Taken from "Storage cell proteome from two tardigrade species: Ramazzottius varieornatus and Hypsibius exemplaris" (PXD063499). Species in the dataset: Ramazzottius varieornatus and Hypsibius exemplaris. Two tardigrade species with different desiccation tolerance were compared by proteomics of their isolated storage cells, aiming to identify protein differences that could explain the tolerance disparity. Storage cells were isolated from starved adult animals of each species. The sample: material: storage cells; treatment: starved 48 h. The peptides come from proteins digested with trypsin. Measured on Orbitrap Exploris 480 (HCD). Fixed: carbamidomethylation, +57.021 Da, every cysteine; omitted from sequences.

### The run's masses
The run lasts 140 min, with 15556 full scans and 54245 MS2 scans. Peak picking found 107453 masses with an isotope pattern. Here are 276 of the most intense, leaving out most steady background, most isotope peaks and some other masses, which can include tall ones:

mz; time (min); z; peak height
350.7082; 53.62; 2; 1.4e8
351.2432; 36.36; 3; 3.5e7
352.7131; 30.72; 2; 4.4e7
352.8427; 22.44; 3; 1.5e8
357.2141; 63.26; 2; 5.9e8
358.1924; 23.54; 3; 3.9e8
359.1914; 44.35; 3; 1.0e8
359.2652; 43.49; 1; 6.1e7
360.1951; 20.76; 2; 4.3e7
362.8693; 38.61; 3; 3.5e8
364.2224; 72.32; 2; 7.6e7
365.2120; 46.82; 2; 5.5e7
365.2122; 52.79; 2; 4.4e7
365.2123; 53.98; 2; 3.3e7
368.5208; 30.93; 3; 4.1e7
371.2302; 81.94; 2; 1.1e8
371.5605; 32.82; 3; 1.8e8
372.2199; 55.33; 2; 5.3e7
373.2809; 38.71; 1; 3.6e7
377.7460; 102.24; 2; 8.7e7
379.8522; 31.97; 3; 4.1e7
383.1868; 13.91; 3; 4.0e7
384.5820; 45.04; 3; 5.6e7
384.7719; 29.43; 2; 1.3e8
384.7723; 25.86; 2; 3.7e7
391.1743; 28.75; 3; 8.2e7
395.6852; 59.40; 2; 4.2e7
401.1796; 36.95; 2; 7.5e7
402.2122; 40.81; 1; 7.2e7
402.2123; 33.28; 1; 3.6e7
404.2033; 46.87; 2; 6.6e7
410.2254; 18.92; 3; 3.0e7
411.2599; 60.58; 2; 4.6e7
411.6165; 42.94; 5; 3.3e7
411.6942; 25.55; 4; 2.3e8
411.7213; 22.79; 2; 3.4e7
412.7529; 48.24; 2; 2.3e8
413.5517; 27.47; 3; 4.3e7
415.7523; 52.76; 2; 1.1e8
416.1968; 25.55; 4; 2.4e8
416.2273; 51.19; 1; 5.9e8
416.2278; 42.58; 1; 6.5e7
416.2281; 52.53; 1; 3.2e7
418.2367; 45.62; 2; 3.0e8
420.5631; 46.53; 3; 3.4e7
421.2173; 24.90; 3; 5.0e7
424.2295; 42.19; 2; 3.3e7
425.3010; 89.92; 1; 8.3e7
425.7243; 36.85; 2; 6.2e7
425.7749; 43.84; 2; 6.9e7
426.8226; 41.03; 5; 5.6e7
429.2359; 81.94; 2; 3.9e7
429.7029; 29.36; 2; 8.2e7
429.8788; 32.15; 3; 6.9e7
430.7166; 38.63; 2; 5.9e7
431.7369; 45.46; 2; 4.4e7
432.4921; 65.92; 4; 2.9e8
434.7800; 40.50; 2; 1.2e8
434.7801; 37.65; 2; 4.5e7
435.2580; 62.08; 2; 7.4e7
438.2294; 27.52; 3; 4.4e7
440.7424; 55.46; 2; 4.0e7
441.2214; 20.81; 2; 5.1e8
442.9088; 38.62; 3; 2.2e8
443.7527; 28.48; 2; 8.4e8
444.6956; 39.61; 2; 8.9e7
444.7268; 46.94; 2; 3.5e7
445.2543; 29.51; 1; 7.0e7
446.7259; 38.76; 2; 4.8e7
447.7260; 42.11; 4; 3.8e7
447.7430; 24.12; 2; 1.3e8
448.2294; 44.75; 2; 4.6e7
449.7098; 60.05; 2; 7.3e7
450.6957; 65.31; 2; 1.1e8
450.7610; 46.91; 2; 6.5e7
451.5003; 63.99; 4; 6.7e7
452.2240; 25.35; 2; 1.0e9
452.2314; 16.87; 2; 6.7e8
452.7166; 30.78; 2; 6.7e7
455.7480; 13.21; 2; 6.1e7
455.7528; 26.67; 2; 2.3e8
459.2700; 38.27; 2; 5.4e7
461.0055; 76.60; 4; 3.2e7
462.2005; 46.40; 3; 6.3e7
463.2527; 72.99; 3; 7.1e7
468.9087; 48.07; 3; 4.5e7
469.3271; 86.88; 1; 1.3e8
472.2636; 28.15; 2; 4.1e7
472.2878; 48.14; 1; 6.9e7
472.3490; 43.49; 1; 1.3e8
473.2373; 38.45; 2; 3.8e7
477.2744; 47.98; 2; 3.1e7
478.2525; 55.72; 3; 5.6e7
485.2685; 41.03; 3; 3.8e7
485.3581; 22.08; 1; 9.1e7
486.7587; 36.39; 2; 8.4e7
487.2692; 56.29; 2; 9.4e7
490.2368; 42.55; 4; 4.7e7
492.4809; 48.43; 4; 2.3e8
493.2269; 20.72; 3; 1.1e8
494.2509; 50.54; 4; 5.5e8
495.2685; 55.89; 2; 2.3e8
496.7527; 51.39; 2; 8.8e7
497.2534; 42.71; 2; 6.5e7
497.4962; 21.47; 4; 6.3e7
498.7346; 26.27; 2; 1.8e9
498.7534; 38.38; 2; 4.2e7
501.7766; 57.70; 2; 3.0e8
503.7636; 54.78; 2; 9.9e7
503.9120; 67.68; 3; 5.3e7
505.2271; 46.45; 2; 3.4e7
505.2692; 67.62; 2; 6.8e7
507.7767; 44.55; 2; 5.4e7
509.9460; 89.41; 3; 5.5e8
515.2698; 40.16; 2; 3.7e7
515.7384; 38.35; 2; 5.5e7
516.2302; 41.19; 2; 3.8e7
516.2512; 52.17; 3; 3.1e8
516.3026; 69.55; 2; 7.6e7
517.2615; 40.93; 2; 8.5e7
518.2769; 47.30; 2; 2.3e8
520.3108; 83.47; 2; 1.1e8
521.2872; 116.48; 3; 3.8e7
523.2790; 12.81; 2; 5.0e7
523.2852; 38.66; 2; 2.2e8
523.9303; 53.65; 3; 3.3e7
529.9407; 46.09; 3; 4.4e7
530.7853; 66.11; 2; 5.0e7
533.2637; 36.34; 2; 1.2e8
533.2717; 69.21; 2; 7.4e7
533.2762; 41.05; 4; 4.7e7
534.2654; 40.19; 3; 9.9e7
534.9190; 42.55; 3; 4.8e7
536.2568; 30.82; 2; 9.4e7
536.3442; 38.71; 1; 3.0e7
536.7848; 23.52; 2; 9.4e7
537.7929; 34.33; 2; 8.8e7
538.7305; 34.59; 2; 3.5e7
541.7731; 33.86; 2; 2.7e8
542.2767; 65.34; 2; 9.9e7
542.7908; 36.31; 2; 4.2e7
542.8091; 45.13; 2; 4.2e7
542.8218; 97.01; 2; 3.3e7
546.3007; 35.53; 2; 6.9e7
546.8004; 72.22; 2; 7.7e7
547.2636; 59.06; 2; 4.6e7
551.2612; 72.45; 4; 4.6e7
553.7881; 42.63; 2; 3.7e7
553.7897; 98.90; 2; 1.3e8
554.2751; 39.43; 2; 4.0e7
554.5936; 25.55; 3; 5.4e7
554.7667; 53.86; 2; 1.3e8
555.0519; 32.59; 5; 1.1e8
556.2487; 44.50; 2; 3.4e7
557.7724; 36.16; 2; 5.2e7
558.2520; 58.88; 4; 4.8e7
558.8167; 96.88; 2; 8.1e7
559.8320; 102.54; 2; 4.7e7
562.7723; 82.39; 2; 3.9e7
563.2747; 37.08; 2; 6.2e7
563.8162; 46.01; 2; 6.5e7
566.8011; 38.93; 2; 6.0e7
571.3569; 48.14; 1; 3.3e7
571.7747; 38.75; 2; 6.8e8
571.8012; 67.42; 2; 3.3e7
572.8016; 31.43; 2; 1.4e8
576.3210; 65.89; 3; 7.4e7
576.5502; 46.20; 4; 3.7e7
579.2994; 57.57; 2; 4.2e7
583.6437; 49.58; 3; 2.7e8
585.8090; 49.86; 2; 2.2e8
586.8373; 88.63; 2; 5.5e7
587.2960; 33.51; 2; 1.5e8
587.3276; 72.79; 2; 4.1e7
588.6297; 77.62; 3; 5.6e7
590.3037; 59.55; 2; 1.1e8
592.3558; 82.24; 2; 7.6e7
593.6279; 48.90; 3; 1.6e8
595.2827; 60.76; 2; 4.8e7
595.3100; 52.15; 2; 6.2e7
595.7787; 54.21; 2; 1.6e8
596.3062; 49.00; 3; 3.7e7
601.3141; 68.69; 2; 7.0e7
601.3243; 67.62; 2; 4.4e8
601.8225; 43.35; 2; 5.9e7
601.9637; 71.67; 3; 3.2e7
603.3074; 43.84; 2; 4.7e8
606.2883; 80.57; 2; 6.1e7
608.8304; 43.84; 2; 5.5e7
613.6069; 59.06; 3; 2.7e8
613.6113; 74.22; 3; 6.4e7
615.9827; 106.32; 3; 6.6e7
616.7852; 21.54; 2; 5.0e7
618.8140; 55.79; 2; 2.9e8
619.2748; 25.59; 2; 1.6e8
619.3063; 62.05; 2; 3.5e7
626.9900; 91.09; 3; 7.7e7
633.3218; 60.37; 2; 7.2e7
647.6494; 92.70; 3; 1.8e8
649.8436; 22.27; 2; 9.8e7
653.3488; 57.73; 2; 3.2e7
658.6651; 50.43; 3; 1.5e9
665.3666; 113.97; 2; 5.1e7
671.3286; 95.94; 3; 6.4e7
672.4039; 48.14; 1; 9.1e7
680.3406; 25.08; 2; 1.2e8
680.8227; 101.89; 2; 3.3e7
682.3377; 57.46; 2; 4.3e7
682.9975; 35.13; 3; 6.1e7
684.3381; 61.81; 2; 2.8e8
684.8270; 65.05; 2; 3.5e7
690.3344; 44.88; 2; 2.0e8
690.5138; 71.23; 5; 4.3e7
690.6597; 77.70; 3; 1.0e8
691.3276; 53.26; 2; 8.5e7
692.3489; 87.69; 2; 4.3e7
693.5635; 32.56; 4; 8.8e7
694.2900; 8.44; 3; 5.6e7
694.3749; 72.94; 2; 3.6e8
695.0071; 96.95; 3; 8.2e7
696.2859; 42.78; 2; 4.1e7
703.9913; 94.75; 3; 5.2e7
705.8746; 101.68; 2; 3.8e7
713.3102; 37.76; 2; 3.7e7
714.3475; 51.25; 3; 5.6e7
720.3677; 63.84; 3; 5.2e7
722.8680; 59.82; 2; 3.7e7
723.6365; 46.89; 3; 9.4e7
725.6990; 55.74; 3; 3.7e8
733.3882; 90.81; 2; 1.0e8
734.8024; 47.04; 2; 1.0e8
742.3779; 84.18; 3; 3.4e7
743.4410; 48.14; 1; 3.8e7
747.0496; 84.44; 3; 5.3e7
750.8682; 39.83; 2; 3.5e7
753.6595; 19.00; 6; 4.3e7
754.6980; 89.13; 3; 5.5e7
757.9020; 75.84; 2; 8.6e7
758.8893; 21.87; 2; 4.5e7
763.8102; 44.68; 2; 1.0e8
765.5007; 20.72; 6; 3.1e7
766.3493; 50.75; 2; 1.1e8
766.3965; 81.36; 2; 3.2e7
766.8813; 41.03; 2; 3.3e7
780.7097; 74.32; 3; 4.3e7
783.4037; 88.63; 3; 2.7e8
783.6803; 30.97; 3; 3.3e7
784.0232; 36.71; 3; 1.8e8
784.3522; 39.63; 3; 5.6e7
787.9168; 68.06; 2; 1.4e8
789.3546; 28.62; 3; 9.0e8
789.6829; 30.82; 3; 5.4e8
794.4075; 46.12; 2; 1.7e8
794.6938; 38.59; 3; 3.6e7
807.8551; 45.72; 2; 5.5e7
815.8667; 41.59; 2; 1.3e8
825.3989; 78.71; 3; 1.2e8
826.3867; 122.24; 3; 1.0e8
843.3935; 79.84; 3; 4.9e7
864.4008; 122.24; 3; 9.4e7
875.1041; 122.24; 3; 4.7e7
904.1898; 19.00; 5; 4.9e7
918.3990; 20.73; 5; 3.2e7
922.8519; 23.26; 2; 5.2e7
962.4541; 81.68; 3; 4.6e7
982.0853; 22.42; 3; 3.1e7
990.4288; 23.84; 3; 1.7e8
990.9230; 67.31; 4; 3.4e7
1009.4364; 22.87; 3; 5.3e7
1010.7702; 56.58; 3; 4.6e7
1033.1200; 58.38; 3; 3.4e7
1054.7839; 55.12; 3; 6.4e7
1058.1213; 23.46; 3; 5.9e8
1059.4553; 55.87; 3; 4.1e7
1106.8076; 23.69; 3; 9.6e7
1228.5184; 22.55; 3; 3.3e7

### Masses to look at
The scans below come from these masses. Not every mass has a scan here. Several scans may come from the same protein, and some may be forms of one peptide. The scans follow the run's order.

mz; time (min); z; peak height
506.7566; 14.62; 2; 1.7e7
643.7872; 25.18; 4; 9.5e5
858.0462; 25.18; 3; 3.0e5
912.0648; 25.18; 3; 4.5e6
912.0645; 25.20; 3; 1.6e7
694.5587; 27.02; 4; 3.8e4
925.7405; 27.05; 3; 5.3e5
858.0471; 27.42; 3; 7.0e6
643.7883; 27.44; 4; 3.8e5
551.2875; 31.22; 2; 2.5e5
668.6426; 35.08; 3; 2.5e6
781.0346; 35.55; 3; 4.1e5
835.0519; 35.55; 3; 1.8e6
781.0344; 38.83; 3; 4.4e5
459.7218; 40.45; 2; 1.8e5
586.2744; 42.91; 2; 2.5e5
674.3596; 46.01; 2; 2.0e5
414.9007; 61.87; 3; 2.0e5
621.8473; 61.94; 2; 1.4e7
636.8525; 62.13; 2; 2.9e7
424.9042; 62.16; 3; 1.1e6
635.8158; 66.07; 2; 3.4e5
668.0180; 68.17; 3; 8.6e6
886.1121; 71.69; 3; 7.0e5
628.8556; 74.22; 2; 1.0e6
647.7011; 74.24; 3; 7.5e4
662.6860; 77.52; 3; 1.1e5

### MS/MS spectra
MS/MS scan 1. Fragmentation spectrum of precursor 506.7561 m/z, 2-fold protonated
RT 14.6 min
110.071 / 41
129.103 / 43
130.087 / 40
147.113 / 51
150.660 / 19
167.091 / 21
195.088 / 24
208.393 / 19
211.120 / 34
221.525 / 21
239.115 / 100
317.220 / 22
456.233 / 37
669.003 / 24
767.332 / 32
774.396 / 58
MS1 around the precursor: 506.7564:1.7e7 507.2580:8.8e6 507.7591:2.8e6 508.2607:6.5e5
Ranking:
1. THNVDEAVK: 0.90
From: Uncharacterized protein (RvY_04858-1, A0A1D1UT19)
Marked peaks: 239.115 b2, 774.396 y7, 147.113 y1, 129.103 y1-H2O, 110.071 imm(H), 130.087 y1-NH3, 456.233 y8²⁺, 211.120 a2, 767.332 b7, 317.220 y3

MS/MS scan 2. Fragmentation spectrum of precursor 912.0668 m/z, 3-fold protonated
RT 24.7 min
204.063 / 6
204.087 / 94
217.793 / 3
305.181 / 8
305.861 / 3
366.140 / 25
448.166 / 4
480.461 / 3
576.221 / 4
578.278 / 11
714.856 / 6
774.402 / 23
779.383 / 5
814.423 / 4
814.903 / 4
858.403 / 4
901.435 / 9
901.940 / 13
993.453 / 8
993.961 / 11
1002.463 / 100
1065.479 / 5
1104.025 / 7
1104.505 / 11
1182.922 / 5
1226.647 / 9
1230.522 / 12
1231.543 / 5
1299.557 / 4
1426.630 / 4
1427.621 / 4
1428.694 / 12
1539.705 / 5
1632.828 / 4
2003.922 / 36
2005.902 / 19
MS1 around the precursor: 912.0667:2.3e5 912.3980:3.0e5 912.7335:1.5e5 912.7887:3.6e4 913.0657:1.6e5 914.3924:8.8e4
Ranking: unidentified

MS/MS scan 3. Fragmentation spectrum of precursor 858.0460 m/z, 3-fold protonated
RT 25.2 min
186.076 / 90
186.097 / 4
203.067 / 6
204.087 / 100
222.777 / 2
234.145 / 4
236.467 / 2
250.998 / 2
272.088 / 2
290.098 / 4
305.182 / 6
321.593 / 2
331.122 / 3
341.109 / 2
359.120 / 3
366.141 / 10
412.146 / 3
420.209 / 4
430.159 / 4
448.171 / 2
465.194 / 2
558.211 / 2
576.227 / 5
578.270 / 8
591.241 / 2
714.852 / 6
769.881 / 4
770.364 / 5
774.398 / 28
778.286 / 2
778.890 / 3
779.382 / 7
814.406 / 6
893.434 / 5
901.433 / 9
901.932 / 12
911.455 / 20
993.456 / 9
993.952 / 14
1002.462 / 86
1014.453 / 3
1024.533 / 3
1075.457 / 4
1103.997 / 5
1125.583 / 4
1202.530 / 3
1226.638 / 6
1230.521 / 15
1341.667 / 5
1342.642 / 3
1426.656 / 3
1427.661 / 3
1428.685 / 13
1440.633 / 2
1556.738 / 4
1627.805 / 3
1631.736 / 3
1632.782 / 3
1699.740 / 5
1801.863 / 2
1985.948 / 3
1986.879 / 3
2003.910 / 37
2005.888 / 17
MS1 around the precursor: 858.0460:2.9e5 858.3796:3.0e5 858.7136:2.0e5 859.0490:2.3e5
Ranking:
1. SDSSAQSDTTIHPVSADASK, carrying O-linked sugar of composition HexNAc2Hex1 (+568.212 Da) at an undetermined site: 0.90
From: Uncharacterized protein (RvY_04858-1, A0A1D1UT19)
Marked peaks: 204.087 oxonium HexNAc, 186.076 oxonium HexNAc-H2O, 1002.462 Y0²⁺, 2003.910 Y0, 774.398 y8, 911.455 y9, 1230.521 b12, 1428.685 y14, 901.932 y18²⁺ M+1, 366.141 oxonium HexHexNAc, 901.433 y18²⁺, 578.270 y6, 814.406 y16²⁺, 714.852 y14²⁺, 203.067 b2, 1226.638 y12, 305.182 y3, 1699.740 b17, 1103.997 Y1²⁺, 1341.667 y13, 770.364 y15-NH3²⁺, 576.227 b6, 1075.457 b11-H2O, 234.145 y2, 1556.738 y15, 290.098 b3, 420.209 y4, 1125.583 y11, 430.159 b5-H2O, 769.881 y15-H2O²⁺, 359.120 b4-H2O, 1427.661 b14 M+1, 1426.656 b14, 1202.530 a12, 331.122 int(QSD), 1627.805 y16, 1024.533 y10, 778.890 y15²⁺, 1801.863 y18, 448.171 b5, 272.088 b3-H2O, 778.286 b8, 558.211 b6-H2O

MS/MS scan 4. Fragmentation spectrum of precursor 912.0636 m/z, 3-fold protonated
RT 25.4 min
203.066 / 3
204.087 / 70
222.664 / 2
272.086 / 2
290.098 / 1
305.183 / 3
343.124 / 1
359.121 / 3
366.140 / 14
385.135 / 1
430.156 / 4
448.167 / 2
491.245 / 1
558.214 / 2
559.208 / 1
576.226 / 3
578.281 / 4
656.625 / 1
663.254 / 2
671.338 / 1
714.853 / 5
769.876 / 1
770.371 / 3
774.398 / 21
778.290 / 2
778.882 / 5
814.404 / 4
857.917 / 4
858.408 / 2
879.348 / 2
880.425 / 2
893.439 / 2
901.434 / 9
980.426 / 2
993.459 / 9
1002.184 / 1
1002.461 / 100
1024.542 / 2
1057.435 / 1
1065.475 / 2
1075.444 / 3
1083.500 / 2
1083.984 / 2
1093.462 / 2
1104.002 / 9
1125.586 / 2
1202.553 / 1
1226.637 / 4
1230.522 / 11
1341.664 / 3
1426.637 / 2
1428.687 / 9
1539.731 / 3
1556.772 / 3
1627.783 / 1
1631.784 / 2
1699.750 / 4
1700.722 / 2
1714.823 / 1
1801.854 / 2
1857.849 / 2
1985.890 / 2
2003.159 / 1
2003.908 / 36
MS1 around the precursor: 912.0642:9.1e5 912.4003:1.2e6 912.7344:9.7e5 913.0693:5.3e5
Ranking:
1. SDSSAQSDTTIHPVSADASK + O-linked sugar of composition HexNAc2Hex2 (+730.264 Da) (site open): 0.90
From: Uncharacterized protein (RvY_04858-1, A0A1D1UT19)
Marked peaks: 1002.461 Y0²⁺, 204.087 oxonium HexNAc, 2003.908 Y0, 774.398 y8, 366.140 oxonium HexHexNAc, 1230.522 b12, 1428.687 y14, 901.434 y18²⁺, 1104.002 Y1²⁺, 778.882 y15²⁺, 714.853 y14²⁺, 814.404 y16²⁺, 1699.750 b17, 1226.637 y12, 578.281 y6, 857.917 y17²⁺, 430.156 b5-H2O, 305.183 y3, 203.066 b2, 1075.444 b11-H2O, 770.371 y15-NH3²⁺, 1341.664 y13, 576.226 b6, 1556.772 y15, 1539.731 y15-NH3, 359.121 b4-H2O, 1426.637 b14, 778.290 b8, 1024.542 y10, 1125.586 y11, 663.254 b7, 893.439 y9-H2O, 558.214 b6-H2O, 1093.462 b11, 272.086 b3-H2O, 1801.854 y18, 448.167 b5, 1065.475 a11, 290.098 b3, 1627.783 y16, 671.338 y13²⁺, 1714.823 y17, 559.208 b6-NH3, 491.245 y5, 769.876 y15-H2O²⁺

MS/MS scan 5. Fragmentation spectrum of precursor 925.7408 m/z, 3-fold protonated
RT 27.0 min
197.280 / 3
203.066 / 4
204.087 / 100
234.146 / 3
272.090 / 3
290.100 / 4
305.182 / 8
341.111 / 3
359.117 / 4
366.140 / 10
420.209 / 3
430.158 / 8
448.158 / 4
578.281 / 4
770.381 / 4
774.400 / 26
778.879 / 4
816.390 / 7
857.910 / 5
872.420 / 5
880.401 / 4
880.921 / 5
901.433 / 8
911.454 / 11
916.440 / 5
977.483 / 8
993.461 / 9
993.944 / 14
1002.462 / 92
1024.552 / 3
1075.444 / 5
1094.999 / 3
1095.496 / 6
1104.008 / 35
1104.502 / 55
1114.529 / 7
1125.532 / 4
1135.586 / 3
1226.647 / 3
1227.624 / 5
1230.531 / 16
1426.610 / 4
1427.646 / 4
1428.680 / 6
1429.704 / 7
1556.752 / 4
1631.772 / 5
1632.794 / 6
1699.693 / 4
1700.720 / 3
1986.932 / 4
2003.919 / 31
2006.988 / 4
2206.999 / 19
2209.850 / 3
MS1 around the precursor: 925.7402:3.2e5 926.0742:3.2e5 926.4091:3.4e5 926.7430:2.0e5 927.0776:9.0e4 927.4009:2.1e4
Ranking:
1. SDSSAQSDTTIHPVSADASK with O-linked sugar of composition HexNAc3Hex1 (+771.291 Da) (unlocalised): 0.90
From: Uncharacterized protein (RvY_04858-1, A0A1D1UT19)
Marked peaks: 204.087 oxonium HexNAc, 1002.462 Y0²⁺, 1104.502 Y1²⁺ M+1, 1104.008 Y1²⁺, 2003.919 Y0, 774.400 y8, 2206.999 Y1, 1230.531 b12, 911.454 y9, 366.140 oxonium HexHexNAc, 901.433 y18²⁺, 305.182 y3, 430.158 b5-H2O, 1428.680 y14, 857.910 y17²⁺, 1075.444 b11-H2O, 778.879 y15²⁺, 359.117 b4-H2O, 203.066 b2, 1556.752 y15, 578.281 y6, 290.100 b3, 770.381 y15-NH3²⁺, 1226.647 y12, 272.090 b3-H2O, 1024.552 y10, 420.209 y4, 234.146 y2

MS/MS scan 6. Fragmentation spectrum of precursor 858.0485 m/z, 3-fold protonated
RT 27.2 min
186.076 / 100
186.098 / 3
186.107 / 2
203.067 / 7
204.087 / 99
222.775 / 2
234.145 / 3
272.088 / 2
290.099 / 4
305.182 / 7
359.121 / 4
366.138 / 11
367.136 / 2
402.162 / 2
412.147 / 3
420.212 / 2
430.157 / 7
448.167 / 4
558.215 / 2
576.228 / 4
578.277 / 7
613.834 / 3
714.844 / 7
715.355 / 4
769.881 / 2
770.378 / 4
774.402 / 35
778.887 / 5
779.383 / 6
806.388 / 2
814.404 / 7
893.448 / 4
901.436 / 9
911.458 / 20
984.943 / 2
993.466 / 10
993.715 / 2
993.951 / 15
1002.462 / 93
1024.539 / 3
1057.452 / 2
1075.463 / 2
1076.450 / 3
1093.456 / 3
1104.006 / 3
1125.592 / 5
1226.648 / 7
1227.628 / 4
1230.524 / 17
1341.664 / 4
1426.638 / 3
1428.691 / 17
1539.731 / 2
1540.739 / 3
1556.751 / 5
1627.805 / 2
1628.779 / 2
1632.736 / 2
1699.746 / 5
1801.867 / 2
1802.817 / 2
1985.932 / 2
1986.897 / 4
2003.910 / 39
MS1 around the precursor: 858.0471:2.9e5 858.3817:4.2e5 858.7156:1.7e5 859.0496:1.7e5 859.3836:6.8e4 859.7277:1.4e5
Ranking:
1. SDSSAQSDTTIHPVSADASK with O-linked sugar of composition HexNAc2Hex1 (+568.212 Da) (unlocalised): 0.90
From: Uncharacterized protein (RvY_04858-1, A0A1D1UT19)
Marked peaks: 186.076 oxonium HexNAc-H2O, 204.087 oxonium HexNAc, 1002.462 Y0²⁺, 2003.910 Y0, 774.402 y8, 911.458 y9, 1230.524 b12, 1428.691 y14, 366.138 oxonium HexHexNAc, 901.436 y18²⁺, 714.844 y14²⁺, 203.067 b2, 578.277 y6, 430.157 b5-H2O, 814.404 y16²⁺, 1226.648 y12, 305.182 y3, 779.383 y15²⁺ M+1, 1556.751 y15, 1125.592 y11, 1699.746 b17, 778.887 y15²⁺, 893.448 y9-H2O, 290.099 b3, 1341.664 y13, 359.121 b4-H2O, 448.167 b5, 770.378 y15-NH3²⁺, 576.228 b6, 1024.539 y10, 1104.006 Y1²⁺, 234.145 y2, 1426.638 b14, 1093.456 b11, 1540.739 y15-NH3 M+1, 613.834 y12²⁺, 1076.450 b11-NH3, 1539.731 y15-NH3, 558.215 b6-H2O, 1075.463 b11-H2O, 1627.805 y16, 420.212 y4, 1801.867 y18, 769.881 y15-H2O²⁺, 272.088 b3-H2O, 402.162 int(AQSD)

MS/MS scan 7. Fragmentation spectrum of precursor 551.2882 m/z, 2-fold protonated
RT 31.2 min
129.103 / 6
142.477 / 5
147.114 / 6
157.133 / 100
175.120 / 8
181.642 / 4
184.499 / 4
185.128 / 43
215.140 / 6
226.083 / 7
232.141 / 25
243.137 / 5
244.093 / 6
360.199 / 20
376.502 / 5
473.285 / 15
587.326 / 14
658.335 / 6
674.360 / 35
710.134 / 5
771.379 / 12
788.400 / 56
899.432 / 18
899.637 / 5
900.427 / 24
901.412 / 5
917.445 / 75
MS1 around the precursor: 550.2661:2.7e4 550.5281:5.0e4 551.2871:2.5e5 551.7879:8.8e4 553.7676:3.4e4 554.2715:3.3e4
Ranking:
1. ALENSNLQGR: 0.99
From: Peptidase M20 domain-containing protein 2 (RvY_07723-1, A0A1D1V882)
Marked peaks: 157.133 a2, 917.445 y8, 788.400 y7, 185.128 b2, 674.360 y6, 232.141 y2, 900.427 y8-NH3, 360.199 y3, 899.432 y8-H2O, 473.285 y4, 587.326 y5, 771.379 y7-NH3, 175.120 y1, 226.083 int(EN-H2O), 244.093 int(EN), 215.140 int(LE-CO), 243.137 int(LE)

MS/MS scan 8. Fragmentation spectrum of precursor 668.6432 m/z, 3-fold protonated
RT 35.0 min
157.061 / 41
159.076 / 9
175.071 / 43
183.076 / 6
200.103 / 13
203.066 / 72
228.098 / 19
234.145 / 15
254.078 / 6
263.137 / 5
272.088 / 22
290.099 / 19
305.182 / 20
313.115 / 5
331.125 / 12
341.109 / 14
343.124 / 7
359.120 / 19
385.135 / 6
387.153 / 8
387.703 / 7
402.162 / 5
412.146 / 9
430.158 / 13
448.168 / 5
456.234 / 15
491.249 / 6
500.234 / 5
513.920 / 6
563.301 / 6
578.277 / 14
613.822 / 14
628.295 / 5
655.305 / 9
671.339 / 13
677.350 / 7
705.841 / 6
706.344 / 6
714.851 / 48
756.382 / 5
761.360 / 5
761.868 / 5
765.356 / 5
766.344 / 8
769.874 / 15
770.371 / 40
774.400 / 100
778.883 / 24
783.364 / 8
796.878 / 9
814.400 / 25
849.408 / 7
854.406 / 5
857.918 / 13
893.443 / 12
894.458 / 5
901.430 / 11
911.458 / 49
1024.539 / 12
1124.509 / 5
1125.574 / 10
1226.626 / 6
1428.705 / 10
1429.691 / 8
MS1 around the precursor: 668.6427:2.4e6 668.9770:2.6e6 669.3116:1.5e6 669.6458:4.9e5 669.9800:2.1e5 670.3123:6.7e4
Ranking:
1. SDSSAQSDTTIHPVSADASK: 0.99
From: Uncharacterized protein (RvY_04858-1, A0A1D1UT19)
Marked peaks: 774.400 y8, 203.066 b2, 911.458 y9, 714.851 y14²⁺, 175.071 a2, 770.371 y15-NH3²⁺, 814.400 y16²⁺, 778.883 y15²⁺, 272.088 b3-H2O, 305.182 y3, 290.099 b3, 359.120 b4-H2O, 769.874 y15-H2O²⁺, 456.234 y9²⁺, 234.145 y2, 613.822 y12²⁺, 578.277 y6, 430.158 b5-H2O, 200.103 int(AQ), 857.918 y17²⁺, 671.339 y13²⁺, 893.443 y9-H2O, 331.125 int(QSD), 1024.539 y10, 901.430 y18²⁺, 1428.705 y14, 159.076 int(SA), 677.350 y7, 849.408 y17-NH3²⁺, 387.703 y8²⁺, 706.344 y14-NH3²⁺, 563.301 y11²⁺, 705.841 y14-H2O²⁺, 1226.626 y12, 491.249 y5, 448.168 b5, 313.115 int(QSD-H2O), 402.162 int(AQSD), 756.382 y8-H2O

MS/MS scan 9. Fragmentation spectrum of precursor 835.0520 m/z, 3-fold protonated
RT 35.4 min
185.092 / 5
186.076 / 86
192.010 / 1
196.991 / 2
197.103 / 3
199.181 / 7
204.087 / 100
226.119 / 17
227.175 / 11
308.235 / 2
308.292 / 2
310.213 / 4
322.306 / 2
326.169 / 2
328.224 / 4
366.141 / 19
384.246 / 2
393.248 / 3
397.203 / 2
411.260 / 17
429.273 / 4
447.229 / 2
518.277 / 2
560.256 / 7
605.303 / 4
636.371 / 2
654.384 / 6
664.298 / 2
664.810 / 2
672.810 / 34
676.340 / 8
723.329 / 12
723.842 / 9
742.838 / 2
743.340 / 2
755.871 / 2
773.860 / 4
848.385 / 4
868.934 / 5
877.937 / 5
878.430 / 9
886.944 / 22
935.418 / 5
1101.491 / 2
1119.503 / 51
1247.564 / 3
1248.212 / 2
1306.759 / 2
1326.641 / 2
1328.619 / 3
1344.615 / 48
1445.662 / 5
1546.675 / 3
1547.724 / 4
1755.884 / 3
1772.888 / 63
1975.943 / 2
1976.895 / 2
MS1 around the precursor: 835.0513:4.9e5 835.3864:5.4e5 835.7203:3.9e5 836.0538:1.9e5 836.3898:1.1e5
Ranking:
1. ILTTPQPSSGDASANTGR, carrying O-linked sugar of composition HexNAc2Hex2 (+730.264 Da) at an undetermined site: 0.90
From: Uncharacterized protein (RvY_04858-1, A0A1D1UT19)
Marked peaks: 204.087 oxonium HexNAc, 186.076 oxonium HexNAc-H2O, 1772.888 Y0, 1119.503 y12, 1344.615 y14, 672.810 y14²⁺, 886.944 Y0²⁺, 366.141 oxonium HexHexNAc, 411.260 b4-H2O, 226.119 int(PQ), 723.329 y15²⁺, 227.175 b2, 676.340 y7, 560.256 y12²⁺, 199.181 a2, 654.384 b6, 1445.662 y15, 935.418 y10, 185.092 int(PS), 773.860 y16²⁺, 605.303 y6, 328.224 b3, 310.213 b3-H2O, 848.385 y9, 429.273 b4, 1247.564 y13, 636.371 b6-H2O, 1101.491 y12-H2O, 664.298 y14-NH3²⁺, 1975.943 Y1, 1326.641 b14, 447.229 y4

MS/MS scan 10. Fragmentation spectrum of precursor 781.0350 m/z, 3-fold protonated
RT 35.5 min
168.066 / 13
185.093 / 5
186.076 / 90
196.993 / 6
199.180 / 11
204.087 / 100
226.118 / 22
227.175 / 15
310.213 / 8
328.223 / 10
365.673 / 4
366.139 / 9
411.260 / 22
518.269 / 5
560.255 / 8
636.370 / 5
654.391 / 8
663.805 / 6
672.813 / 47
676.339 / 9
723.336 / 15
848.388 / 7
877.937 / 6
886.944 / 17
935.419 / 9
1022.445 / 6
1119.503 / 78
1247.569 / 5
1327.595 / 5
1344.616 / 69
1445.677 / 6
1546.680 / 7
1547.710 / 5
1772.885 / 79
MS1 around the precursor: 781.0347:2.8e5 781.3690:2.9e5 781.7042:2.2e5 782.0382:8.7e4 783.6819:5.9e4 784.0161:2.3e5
Ranking:
1. ILTTPQPSSGDASANTGR, carrying O-linked sugar of composition HexNAc2Hex1 (+568.212 Da) at an undetermined site: 0.90
From: Uncharacterized protein (RvY_04858-1, A0A1D1UT19)
Marked peaks: 204.087 oxonium HexNAc, 186.076 oxonium HexNAc-H2O, 1772.885 Y0, 1119.503 y12, 1344.616 y14, 672.813 y14²⁺, 411.260 b4-H2O, 226.118 int(PQ), 886.944 Y0²⁺, 723.336 y15²⁺, 227.175 b2, 168.066 oxonium HexNAc-2H2O, 199.180 a2, 328.223 b3, 366.139 oxonium HexHexNAc, 676.339 y7, 935.419 y10, 560.255 y12²⁺, 310.213 b3-H2O, 848.388 y9, 1445.677 y15, 1022.445 y11, 663.805 y14-H2O²⁺, 1247.569 y13, 1327.595 y14-NH3, 185.093 int(PS), 518.269 y5, 636.370 b6-H2O

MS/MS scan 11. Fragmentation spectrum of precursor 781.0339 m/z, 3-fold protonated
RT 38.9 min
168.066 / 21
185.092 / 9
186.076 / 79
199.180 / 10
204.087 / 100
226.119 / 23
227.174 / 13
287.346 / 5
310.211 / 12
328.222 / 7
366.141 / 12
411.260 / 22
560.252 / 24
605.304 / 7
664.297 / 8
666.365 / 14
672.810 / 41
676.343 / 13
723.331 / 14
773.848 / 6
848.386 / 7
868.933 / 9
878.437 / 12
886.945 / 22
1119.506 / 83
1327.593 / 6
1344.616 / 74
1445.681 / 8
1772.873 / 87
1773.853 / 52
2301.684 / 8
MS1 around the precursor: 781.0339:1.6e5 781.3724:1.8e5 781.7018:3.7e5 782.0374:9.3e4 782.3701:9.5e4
Ranking:
1. ILTTPQPSSGDASANTGR with O-linked sugar of composition HexNAc2Hex1 (+568.212 Da) (unlocalised): 0.90
From: Uncharacterized protein (RvY_04858-1, A0A1D1UT19)
Marked peaks: 204.087 oxonium HexNAc, 1772.873 Y0, 1119.506 y12, 186.076 oxonium HexNAc-H2O, 1344.616 y14, 672.810 y14²⁺, 560.252 y12²⁺, 226.119 int(PQ), 886.945 Y0²⁺, 411.260 b4-H2O, 168.066 oxonium HexNAc-2H2O, 723.331 y15²⁺, 676.343 y7, 227.174 b2, 310.211 b3-H2O, 366.141 oxonium HexHexNAc, 199.180 a2, 185.092 int(PS), 664.297 y14-NH3²⁺, 1445.681 y15, 848.386 y9, 328.222 b3, 605.304 y6, 1327.593 y14-NH3, 773.848 y16²⁺

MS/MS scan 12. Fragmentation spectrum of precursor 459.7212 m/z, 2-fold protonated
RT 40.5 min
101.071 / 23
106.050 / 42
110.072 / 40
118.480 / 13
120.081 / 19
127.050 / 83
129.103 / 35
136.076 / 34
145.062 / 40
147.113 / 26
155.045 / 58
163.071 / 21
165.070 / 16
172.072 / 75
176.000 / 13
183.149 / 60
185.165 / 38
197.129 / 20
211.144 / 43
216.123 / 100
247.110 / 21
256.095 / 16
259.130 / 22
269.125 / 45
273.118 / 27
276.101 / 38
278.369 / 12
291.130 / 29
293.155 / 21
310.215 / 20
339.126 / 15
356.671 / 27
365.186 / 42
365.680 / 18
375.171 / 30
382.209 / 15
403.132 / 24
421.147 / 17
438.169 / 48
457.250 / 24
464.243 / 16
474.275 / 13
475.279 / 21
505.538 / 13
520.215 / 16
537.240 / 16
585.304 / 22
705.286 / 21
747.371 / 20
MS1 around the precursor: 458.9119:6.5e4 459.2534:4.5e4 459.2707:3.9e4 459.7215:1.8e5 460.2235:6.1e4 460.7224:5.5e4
Ranking:
1. GNPIVM(ox)QGS: 0.99
From: Uncharacterized protein (RvY_04858-1, A0A1D1UT19)
Marked peaks: 172.072 b2, 155.045 b2-NH3, 438.169 y4, 269.125 b3, 365.186 b4-NH3, 106.050 y1, 145.062 y2-H2O, 375.171 int(VM(ox)Q), 291.130 y3, 273.118 y3-H2O, 457.250 int(PIVM(ox)), 101.071 imm(Q), 585.304 int(PIVM(ox)Q), 163.071 y2, 747.371 y7, 310.215 int(PIV), 537.240 y5, 382.209 b4

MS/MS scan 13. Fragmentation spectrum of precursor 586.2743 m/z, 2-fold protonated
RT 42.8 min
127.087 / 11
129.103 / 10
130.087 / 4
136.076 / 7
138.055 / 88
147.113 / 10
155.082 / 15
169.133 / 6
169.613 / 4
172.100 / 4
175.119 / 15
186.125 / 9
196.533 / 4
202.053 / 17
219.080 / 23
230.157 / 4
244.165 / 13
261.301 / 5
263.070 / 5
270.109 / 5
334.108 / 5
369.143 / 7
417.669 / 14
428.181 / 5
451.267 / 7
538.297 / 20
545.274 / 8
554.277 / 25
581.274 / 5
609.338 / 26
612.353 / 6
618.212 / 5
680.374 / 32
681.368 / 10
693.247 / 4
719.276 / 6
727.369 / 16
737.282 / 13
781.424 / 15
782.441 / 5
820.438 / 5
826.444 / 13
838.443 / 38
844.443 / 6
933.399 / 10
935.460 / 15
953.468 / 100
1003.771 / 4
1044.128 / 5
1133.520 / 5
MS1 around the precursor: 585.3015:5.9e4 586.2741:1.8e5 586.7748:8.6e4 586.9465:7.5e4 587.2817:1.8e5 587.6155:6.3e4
Ranking:
1. AM(ox)DGTAASLYR: 0.99
From: Uncharacterized protein (RvY_04858-1, A0A1D1UT19)
Marked peaks: 953.468 y9, 838.443 y8, 680.374 y6, 609.338 y5, 554.277 p-CH4SO²⁺, 219.080 b2, 538.297 y4, 155.082 b2-CH4SO, 175.119 y1, 935.460 y9-H2O, 781.424 y7, 136.076 imm(Y), 451.267 y3, 270.109 b3-CH4SO, 428.181 b5-CH4SO, 263.070 int(M(ox)D), 820.438 y8-H2O, 334.108 b3

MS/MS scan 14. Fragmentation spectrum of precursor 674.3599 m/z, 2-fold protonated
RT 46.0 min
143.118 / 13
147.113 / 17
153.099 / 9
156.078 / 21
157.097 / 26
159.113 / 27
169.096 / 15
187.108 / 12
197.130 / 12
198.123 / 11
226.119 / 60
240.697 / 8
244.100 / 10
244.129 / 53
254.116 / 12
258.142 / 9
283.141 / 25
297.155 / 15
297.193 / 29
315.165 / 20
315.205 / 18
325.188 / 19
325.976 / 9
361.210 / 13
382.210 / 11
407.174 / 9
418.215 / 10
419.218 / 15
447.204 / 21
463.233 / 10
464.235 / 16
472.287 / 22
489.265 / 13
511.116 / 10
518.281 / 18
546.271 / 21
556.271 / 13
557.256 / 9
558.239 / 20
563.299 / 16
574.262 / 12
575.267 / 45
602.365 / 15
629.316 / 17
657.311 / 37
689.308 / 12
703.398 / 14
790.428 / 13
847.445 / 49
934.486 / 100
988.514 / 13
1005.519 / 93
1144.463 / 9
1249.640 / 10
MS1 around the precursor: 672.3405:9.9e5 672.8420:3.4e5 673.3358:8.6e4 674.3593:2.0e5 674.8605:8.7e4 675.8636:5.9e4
Ranking:
1. VGSVASGSTLQDVK: 0.99
From: Uncharacterized protein (RvY_04858-1, A0A1D1UT19)
Marked peaks: 934.486 y9, 1005.519 y10, 226.119 b3-H2O, 244.129 b3, 847.445 y8, 159.113 int(SV-CO), 157.097 b2, 315.165 int(GSVA), 325.188 b4-H2O, 147.113 y1, 169.096 int(SV-H2O), 703.398 y6, 361.210 y3, 790.428 y7, 489.265 y4, 187.108 int(SV), 258.142 int(SVA)

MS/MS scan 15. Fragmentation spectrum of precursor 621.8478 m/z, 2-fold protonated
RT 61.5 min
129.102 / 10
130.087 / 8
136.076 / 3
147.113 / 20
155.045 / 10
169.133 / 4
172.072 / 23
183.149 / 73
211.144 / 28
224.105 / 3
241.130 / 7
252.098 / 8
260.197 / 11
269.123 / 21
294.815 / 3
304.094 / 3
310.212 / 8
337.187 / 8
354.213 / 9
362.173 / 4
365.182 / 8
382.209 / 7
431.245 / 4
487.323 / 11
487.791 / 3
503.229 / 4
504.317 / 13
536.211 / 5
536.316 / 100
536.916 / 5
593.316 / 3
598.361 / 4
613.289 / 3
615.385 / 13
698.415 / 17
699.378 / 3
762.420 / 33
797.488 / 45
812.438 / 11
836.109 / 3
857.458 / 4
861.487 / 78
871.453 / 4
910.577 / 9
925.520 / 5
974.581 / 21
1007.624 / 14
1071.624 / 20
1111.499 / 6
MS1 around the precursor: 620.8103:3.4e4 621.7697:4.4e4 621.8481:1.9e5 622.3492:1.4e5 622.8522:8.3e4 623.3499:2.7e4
Ranking:
1. GNPIVM(ox)QGGLLK: 0.99
From: Uncharacterized protein (RvY_04858-1, A0A1D1UT19)
Marked peaks: 536.316 y10²⁺, 861.487 y8, 183.149 int(PI-CO), 797.488 y8-CH4SO, 762.420 y7, 211.144 int(PI), 172.072 b2, 269.123 b3, 974.581 y9, 1071.624 y10, 147.113 y1, 698.415 y7-CH4SO, 1007.624 y10-CH4SO, 504.317 y10-CH4SO²⁺, 615.385 y6, 487.323 y5, 260.197 y2, 129.102 y1-H2O, 155.045 b2-NH3, 354.213 a4, 910.577 y9-CH4SO, 365.182 b4-NH3, 310.212 int(PIV), 130.087 y1-NH3, 252.098 b3-NH3, 382.209 b4, 241.130 a3, 598.361 y6-NH3, 431.245 y8²⁺, 487.791 y9²⁺

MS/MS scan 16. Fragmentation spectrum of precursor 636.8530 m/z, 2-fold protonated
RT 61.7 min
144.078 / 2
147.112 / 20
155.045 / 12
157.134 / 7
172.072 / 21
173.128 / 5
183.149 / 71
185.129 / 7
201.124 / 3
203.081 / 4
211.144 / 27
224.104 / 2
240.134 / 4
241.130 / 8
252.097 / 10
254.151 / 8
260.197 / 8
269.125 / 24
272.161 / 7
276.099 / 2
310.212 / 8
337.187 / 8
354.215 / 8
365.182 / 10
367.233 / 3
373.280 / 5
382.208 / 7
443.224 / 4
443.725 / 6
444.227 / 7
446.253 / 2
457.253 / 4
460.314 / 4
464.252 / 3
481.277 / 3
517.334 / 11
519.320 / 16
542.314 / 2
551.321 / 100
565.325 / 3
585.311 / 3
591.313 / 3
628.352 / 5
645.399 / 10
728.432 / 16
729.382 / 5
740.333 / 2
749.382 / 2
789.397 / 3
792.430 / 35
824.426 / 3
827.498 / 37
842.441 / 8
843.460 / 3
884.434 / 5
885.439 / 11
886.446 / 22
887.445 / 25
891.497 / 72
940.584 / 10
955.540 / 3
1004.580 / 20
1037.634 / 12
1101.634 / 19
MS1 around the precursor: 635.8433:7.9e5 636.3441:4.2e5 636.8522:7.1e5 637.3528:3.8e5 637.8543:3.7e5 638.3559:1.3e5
Relative to scan 12, this peptide measures about 354.26 Da heavier. The peaks in common include that scan's b2, b3 and b4. Shifted by that mass: scan 12's y1 to 460.314 (y4 here), y2 to 517.334 (y5 here), y3 to 645.399 (y6 here), y4 to 792.430 (y7 here), y5 to 891.497 (y8 here).
Ranking:
1. GNPIVM(ox)QGSLLK: 0.99
From: Uncharacterized protein (RvY_04858-1, A0A1D1UT19)
Marked peaks: 551.321 y10²⁺, 891.497 y8, 183.149 int(PI-CO), 827.498 y8-CH4SO, 792.430 y7, 211.144 int(PI), 269.125 b3, 172.072 b2, 147.112 y1, 1004.580 y9, 1101.634 y10, 728.432 y7-CH4SO, 519.320 y10-CH4SO²⁺, 155.045 b2-NH3, 1037.634 y10-CH4SO, 517.334 y5, 252.097 b3-NH3, 645.399 y6, 940.584 y9-CH4SO, 365.182 b4-NH3, 310.212 int(PIV), 241.130 a3, 260.197 y2, 354.215 a4, 382.208 b4, 373.280 y3, 173.128 int(SL-CO), 460.314 y4, 481.277 b5, 464.252 b5-NH3, 201.124 int(SL), 542.314 y10-H2O²⁺, 446.253 y8²⁺, 144.078 a2, 276.099 int(M(ox)Q)

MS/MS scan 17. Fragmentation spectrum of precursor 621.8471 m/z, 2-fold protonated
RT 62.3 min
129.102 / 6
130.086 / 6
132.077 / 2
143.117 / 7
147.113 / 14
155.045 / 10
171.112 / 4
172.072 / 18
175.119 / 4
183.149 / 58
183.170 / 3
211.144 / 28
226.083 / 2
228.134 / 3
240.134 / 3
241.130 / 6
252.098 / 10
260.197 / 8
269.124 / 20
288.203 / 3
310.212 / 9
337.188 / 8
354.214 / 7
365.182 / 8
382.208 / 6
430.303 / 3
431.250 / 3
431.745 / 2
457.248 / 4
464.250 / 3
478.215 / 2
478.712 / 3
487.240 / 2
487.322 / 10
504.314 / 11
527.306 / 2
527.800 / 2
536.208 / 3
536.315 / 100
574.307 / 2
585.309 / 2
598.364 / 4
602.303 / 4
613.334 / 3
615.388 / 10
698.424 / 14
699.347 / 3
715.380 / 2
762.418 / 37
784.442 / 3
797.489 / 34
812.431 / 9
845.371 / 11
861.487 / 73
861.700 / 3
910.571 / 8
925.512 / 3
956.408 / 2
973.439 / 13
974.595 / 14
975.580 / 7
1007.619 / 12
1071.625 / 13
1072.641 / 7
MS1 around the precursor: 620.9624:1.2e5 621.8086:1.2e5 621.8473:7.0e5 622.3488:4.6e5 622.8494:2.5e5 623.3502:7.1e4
Same precursor as scan 15. Recurring here: scan 15's y2, y5, y6, y7, y8, y8²⁺, y10 and y10²⁺.
Ranking:
1. GNPIVM(ox)QGGLLK: 0.99
From: Uncharacterized protein (RvY_04858-1, A0A1D1UT19)
Marked peaks: 536.315 y10²⁺, 861.487 y8, 183.149 int(PI-CO), 762.418 y7, 797.489 y8-CH4SO, 211.144 int(PI), 269.124 b3, 172.072 b2, 698.424 y7-CH4SO, 147.113 y1, 1071.625 y10, 1007.619 y10-CH4SO, 504.314 y10-CH4SO²⁺, 487.322 y5, 252.098 b3-NH3, 155.045 b2-NH3, 615.388 y6, 310.212 int(PIV), 910.571 y9-CH4SO, 260.197 y2, 365.182 b4-NH3, 143.117 int(GL-CO), 354.214 a4, 241.130 a3, 129.102 y1-H2O, 382.208 b4, 130.086 y1-NH3, 457.248 int(PIVM(ox)), 171.112 int(GL), 430.303 y4, 464.250 b5-NH3, 613.334 p-NH3²⁺, 431.250 y8²⁺, 228.134 int(GGL), 585.309 int(PIVM(ox)Q), 527.800 y10-NH3²⁺

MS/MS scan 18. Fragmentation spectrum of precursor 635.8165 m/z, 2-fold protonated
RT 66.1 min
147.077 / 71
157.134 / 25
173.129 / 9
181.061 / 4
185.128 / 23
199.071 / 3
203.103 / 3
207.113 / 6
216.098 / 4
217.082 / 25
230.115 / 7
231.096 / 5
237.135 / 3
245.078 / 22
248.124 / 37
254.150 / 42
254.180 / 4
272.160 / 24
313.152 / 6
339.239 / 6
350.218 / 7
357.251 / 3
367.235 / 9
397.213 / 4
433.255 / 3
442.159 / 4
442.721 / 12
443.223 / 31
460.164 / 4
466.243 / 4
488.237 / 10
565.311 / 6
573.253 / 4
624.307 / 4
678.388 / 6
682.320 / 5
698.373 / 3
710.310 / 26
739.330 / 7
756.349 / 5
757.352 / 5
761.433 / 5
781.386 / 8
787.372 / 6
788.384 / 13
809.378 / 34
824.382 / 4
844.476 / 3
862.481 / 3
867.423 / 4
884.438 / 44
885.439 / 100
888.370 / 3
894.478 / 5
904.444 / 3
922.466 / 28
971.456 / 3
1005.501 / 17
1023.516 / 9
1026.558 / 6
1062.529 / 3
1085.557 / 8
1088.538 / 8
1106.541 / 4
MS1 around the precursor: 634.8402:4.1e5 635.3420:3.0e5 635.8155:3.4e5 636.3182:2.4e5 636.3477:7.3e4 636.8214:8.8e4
Ranking:
1. DESQLHVLTTQ: 0.99
From: Uncharacterized protein (RvY_04858-1, A0A1D1UT19)
Marked peaks: 147.077 y1, 248.124 y2, 809.378 b7, 922.466 b8, 710.310 b6, 217.082 a2, 245.078 b2, 1005.501 b9-H2O, 1023.516 b9, 781.386 a7, 230.115 y2-H2O, 350.218 int(LHV), 1026.558 y9, 682.320 a6, 231.096 y2-NH3, 573.253 b5, 442.159 b4-H2O, 466.243 int(SQLH), 460.164 b4, 1106.541 b10-H2O, 904.444 b8-H2O

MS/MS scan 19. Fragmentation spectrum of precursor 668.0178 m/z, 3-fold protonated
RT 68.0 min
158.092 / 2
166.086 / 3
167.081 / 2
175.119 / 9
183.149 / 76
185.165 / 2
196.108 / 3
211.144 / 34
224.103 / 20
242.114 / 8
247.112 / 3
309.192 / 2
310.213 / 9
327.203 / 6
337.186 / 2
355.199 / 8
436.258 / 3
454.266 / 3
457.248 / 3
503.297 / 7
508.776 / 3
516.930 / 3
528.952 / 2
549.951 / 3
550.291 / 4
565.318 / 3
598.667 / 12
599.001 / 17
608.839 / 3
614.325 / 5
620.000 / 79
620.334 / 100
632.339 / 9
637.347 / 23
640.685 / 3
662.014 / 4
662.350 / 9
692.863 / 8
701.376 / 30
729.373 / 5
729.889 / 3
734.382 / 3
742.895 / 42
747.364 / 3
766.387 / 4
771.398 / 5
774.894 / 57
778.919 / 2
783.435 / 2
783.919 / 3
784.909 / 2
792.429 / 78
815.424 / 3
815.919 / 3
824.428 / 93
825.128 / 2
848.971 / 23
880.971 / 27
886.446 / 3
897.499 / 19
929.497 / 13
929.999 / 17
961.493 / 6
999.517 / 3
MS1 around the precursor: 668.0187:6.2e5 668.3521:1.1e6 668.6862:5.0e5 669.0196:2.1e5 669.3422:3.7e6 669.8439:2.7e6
Ranking:
1. GSPIVM(ox)QGSLLRDESQLR: 0.99
From: Uncharacterized protein (RvY_04858-1, A0A1D1UT19)
Marked peaks: 620.334 y16³⁺ M+1, 824.428 y14²⁺, 620.000 y16³⁺, 792.429 y14-CH4SO²⁺, 774.894 y13²⁺, 742.895 y13-CH4SO²⁺, 701.376 y12²⁺, 880.971 y15²⁺, 848.971 y15-CH4SO²⁺, 637.347 y11²⁺, 224.103 b3-H2O, 897.499 y16-CH4SO²⁺, 929.999 y16²⁺ M+1, 929.497 y16²⁺, 175.119 y1, 632.339 y5, 310.213 int(PIV), 242.114 b3, 355.199 b4, 692.863 y12-NH3²⁺, 503.297 y4, 327.203 a4, 614.325 y5-H2O, 766.387 y13-NH3²⁺, 662.014 p-H2O³⁺, 815.919 y14-NH3²⁺, 747.364 y6, 436.258 b5-H2O, 457.248 int(PIVM(ox)), 608.839 y10²⁺, 886.446 y7-NH3, 454.266 b5, 999.517 y8-NH3, 815.424 y14-H2O²⁺, 508.776 y8²⁺, 565.318 y9²⁺, 337.186 b4-H2O, 158.092 y1-NH3

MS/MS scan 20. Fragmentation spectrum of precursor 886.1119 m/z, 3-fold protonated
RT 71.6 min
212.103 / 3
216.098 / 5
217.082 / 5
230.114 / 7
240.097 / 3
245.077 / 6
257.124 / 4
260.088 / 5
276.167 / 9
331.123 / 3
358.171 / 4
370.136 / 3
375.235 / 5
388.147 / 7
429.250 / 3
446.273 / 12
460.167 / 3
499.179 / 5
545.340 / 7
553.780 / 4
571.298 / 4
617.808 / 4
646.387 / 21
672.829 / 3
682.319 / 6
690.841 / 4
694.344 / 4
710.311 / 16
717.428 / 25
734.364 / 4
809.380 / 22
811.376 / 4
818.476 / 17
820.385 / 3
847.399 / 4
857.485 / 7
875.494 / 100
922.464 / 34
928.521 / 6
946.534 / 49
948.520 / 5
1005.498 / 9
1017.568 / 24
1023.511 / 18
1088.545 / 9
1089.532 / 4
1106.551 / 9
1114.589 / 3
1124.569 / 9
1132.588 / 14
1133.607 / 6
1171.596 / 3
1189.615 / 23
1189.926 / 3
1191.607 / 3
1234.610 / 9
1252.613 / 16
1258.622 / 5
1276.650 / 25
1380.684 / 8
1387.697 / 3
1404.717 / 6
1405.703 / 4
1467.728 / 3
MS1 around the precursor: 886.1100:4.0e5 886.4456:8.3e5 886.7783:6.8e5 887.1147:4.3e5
Against scan 18, the neutral mass is about 1385.70 Da heavier. Shared peaks include that scan's b2, b4, b6, b7, b8 and b9.
Ranking:
1. DESQLHVLTTQQSGDAAGTATVAVTR: 0.99
From: Uncharacterized protein (RvY_04858-1, A0A1D1UT19)
Marked peaks: 875.494 y9, 946.534 y10, 922.464 b8, 1276.650 y14, 717.428 y7, 1017.568 y11, 1189.615 y13, 809.380 b7, 646.387 y6, 1023.511 b9, 818.476 y8, 710.311 b6, 1252.613 b11, 1132.588 y12, 446.273 y4, 1005.498 b9-H2O, 276.167 y2, 1124.569 b10, 1106.551 b10-H2O, 1234.610 b11-H2O, 1380.684 b12, 388.147 int(QSGD), 230.114 int(TQ), 857.485 y9-H2O, 545.340 y5, 245.077 b2, 928.521 y10-H2O, 682.319 b12-NH3²⁺, 1404.717 y15, 260.088 int(SGD), 217.082 a2, 1258.622 y14-H2O, 216.098 int(SQ), 375.235 y3, 617.808 b11-H2O²⁺, 358.171 int(TQQ), 553.780 b10-H2O²⁺, 734.364 b13²⁺, 847.399 b16-NH3²⁺, 257.124 int(QQ), 811.376 b15-H2O²⁺, 690.841 b12²⁺, 694.344 y15-NH3²⁺, 331.123 int(SGDA), 1171.596 y13-H2O, 429.250 y4-NH3, 460.167 b4, 820.385 b15²⁺, 1114.589 y12-H2O, 1387.697 y15-NH3, 212.103 int(TQ-H2O), 1467.728 b13

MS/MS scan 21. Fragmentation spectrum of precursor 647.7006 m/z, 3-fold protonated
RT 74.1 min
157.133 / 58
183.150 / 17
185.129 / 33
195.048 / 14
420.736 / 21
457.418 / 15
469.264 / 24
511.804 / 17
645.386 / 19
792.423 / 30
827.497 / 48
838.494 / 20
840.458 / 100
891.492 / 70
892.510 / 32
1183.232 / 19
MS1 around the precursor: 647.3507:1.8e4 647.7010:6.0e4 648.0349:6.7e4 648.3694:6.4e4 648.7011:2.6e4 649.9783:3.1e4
Ranking:
1. ALQDLKGNPIVM(ox)QGSLLK: 0.45
2. ALQDIKGNPIVM(ox)QGSLLK: 0.45
From: Uncharacterized protein (RvY_04858-1, A0A1D1UT19)
Marked peaks (top candidate): 840.458 b8, 891.492 y8, 157.133 a2, 827.497 y8-CH4SO, 185.129 b2, 792.423 y7, 469.264 b9²⁺, 420.736 b8²⁺, 645.386 y6

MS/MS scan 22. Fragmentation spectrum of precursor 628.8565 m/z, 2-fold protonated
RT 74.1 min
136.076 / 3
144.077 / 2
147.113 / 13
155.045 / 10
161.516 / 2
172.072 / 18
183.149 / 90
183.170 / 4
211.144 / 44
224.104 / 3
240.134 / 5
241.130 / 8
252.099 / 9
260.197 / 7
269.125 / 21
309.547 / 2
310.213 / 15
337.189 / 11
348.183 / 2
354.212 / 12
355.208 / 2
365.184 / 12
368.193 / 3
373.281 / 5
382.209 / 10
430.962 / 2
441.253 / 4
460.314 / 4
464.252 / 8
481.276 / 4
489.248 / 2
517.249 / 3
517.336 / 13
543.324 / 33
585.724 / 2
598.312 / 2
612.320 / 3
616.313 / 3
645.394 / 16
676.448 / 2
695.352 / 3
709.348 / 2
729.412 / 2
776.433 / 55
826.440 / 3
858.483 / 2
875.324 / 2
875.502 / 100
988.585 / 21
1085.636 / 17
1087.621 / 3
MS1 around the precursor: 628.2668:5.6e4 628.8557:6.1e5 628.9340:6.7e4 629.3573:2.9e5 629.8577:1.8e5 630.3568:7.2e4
Against scan 16, this peptide measures about 15.99 Da lighter. Shared peaks include that scan's b4, b5, y1, y2, y3, y4, y5 and y6. Moved by the same mass, divided by the ion's charge: scan 16's y7 to 776.433, y8 to 875.502, y9 to 988.585, y10 to 1085.636, y10²⁺ to 543.324.
Ranking:
1. GNPIVMQGSLLK: 0.99
From: Uncharacterized protein (RvY_04858-1, A0A1D1UT19)
Marked peaks: 875.502 y8, 183.149 int(PI-CO), 776.433 y7, 211.144 int(PI), 543.324 y10²⁺, 269.125 b3, 988.585 y9, 172.072 b2, 1085.636 y10, 645.394 y6, 310.213 int(PIV), 147.113 y1, 517.336 y5, 365.184 b4-NH3, 354.212 a4, 155.045 b2-NH3, 382.209 b4, 252.099 b3-NH3, 241.130 a3, 464.252 b5-NH3, 260.197 y2, 373.281 y3, 481.276 b5, 460.314 y4, 441.253 int(PIVM), 612.320 b6, 858.483 y8-NH3, 144.077 a2

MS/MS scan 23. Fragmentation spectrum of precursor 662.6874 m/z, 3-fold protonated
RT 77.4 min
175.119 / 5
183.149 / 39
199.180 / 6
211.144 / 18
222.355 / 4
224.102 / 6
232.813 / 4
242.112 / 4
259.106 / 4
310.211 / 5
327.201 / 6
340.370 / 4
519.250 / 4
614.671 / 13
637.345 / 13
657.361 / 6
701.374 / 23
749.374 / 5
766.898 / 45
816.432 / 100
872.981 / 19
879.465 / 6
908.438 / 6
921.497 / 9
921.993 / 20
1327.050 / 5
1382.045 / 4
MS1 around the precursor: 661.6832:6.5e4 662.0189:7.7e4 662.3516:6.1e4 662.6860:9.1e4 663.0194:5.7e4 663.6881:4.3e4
Relative to scan 19, the neutral mass is about 15.99 Da lighter. Shared peaks include scan 19's b3, y1, y11²⁺ and y12²⁺. Shifted by that mass, divided by the ion's charge: that scan's y13²⁺ to 766.898, y14²⁺ to 816.432, y15²⁺ to 872.981, y16²⁺ to 921.497, y16³⁺ to 614.671.
Ranking:
1. GSPIVMQGSLLRDESQLR: 0.90
From: Uncharacterized protein (RvY_04858-1, A0A1D1UT19)
Marked peaks: 816.432 y14²⁺, 766.898 y13²⁺, 183.149 int(PI-CO), 701.374 y12²⁺, 872.981 y15²⁺, 211.144 int(PI), 637.345 y11²⁺, 614.671 y16³⁺, 921.497 y16²⁺, 224.102 b3-H2O, 310.211 int(PIV), 175.119 y1, 242.112 b3

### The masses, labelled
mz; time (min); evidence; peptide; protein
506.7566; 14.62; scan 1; THNVDEAVK; Uncharacterized protein (A0A1D1UT19)
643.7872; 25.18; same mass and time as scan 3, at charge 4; SDSSAQSDTTIHPVSADASK with O-linked sugar of composition HexNAc2Hex1 (+568.212 Da); the site is not settled; Uncharacterized protein (A0A1D1UT19)
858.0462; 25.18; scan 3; SDSSAQSDTTIHPVSADASK + O-linked sugar of composition HexNAc2Hex1 (+568.212 Da) (site open); Uncharacterized protein (A0A1D1UT19)
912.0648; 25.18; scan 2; no label; -
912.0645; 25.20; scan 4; SDSSAQSDTTIHPVSADASK and O-linked sugar of composition HexNAc2Hex2 (+730.264 Da), position not fixed by the fragments; Uncharacterized protein (A0A1D1UT19)
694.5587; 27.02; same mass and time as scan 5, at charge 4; SDSSAQSDTTIHPVSADASK, carrying O-linked sugar of composition HexNAc3Hex1 (+771.291 Da) at an undetermined site; Uncharacterized protein (A0A1D1UT19)
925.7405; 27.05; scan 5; SDSSAQSDTTIHPVSADASK plus O-linked sugar of composition HexNAc3Hex1 (+771.291 Da), site not determined; Uncharacterized protein (A0A1D1UT19)
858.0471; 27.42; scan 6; SDSSAQSDTTIHPVSADASK + O-linked sugar of composition HexNAc2Hex1 (+568.212 Da) (site open); Uncharacterized protein (A0A1D1UT19)
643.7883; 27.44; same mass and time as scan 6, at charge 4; SDSSAQSDTTIHPVSADASK + O-linked sugar of composition HexNAc2Hex1 (+568.212 Da) (site open); Uncharacterized protein (A0A1D1UT19)
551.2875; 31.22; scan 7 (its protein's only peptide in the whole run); ALENSNLQGR; Peptidase M20 domain-containing protein 2 (A0A1D1V882) (rests on one peptide)
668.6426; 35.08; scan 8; SDSSAQSDTTIHPVSADASK; Uncharacterized protein (A0A1D1UT19)
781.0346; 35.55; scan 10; ILTTPQPSSGDASANTGR plus O-linked sugar of composition HexNAc2Hex1 (+568.212 Da), site not determined; Uncharacterized protein (A0A1D1UT19)
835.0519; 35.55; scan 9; ILTTPQPSSGDASANTGR with O-linked sugar of composition HexNAc2Hex2 (+730.264 Da); the site is not settled; Uncharacterized protein (A0A1D1UT19)
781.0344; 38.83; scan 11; ILTTPQPSSGDASANTGR and O-linked sugar of composition HexNAc2Hex1 (+568.212 Da), position not fixed by the fragments; Uncharacterized protein (A0A1D1UT19)
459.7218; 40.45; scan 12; GNPIVM(ox)QGS; Uncharacterized protein (A0A1D1UT19)
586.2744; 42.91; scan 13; AM(ox)DGTAASLYR; Uncharacterized protein (A0A1D1UT19)
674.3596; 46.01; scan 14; VGSVASGSTLQDVK; Uncharacterized protein (A0A1D1UT19)
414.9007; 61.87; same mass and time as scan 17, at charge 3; GNPIVM(ox)QGGLLK; Uncharacterized protein (A0A1D1UT19)
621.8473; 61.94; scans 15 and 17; GNPIVM(ox)QGGLLK; Uncharacterized protein (A0A1D1UT19)
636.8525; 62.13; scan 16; GNPIVM(ox)QGSLLK; Uncharacterized protein (A0A1D1UT19)
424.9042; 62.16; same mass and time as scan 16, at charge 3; GNPIVM(ox)QGSLLK; Uncharacterized protein (A0A1D1UT19)
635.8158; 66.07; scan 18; DESQLHVLTTQ; Uncharacterized protein (A0A1D1UT19)
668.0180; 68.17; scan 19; GSPIVM(ox)QGSLLRDESQLR; Uncharacterized protein (A0A1D1UT19)
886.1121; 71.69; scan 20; DESQLHVLTTQQSGDAAGTATVAVTR; Uncharacterized protein (A0A1D1UT19)
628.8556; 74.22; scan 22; GNPIVMQGSLLK; Uncharacterized protein (A0A1D1UT19)
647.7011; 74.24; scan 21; ALQDLKGNPIVM(ox)QGSLLK (I or L uncertain); Uncharacterized protein (A0A1D1UT19)
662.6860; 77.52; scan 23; GSPIVMQGSLLRDESQLR; Uncharacterized protein (A0A1D1UT19)

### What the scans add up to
- Scans 1, 3, 4, 5, 6, 8, 9, 10, 11, 12, 13, 14, 15, 16, 17, 18, 19, 20, 21, 22 and 23: 12 peptides of Uncharacterized protein (RvY_04858-1, A0A1D1UT19). These scans cover residues 256-273, 335-352, 453-470, 560-597, 697-710, 882-892 and 905-933 of its 953 residues.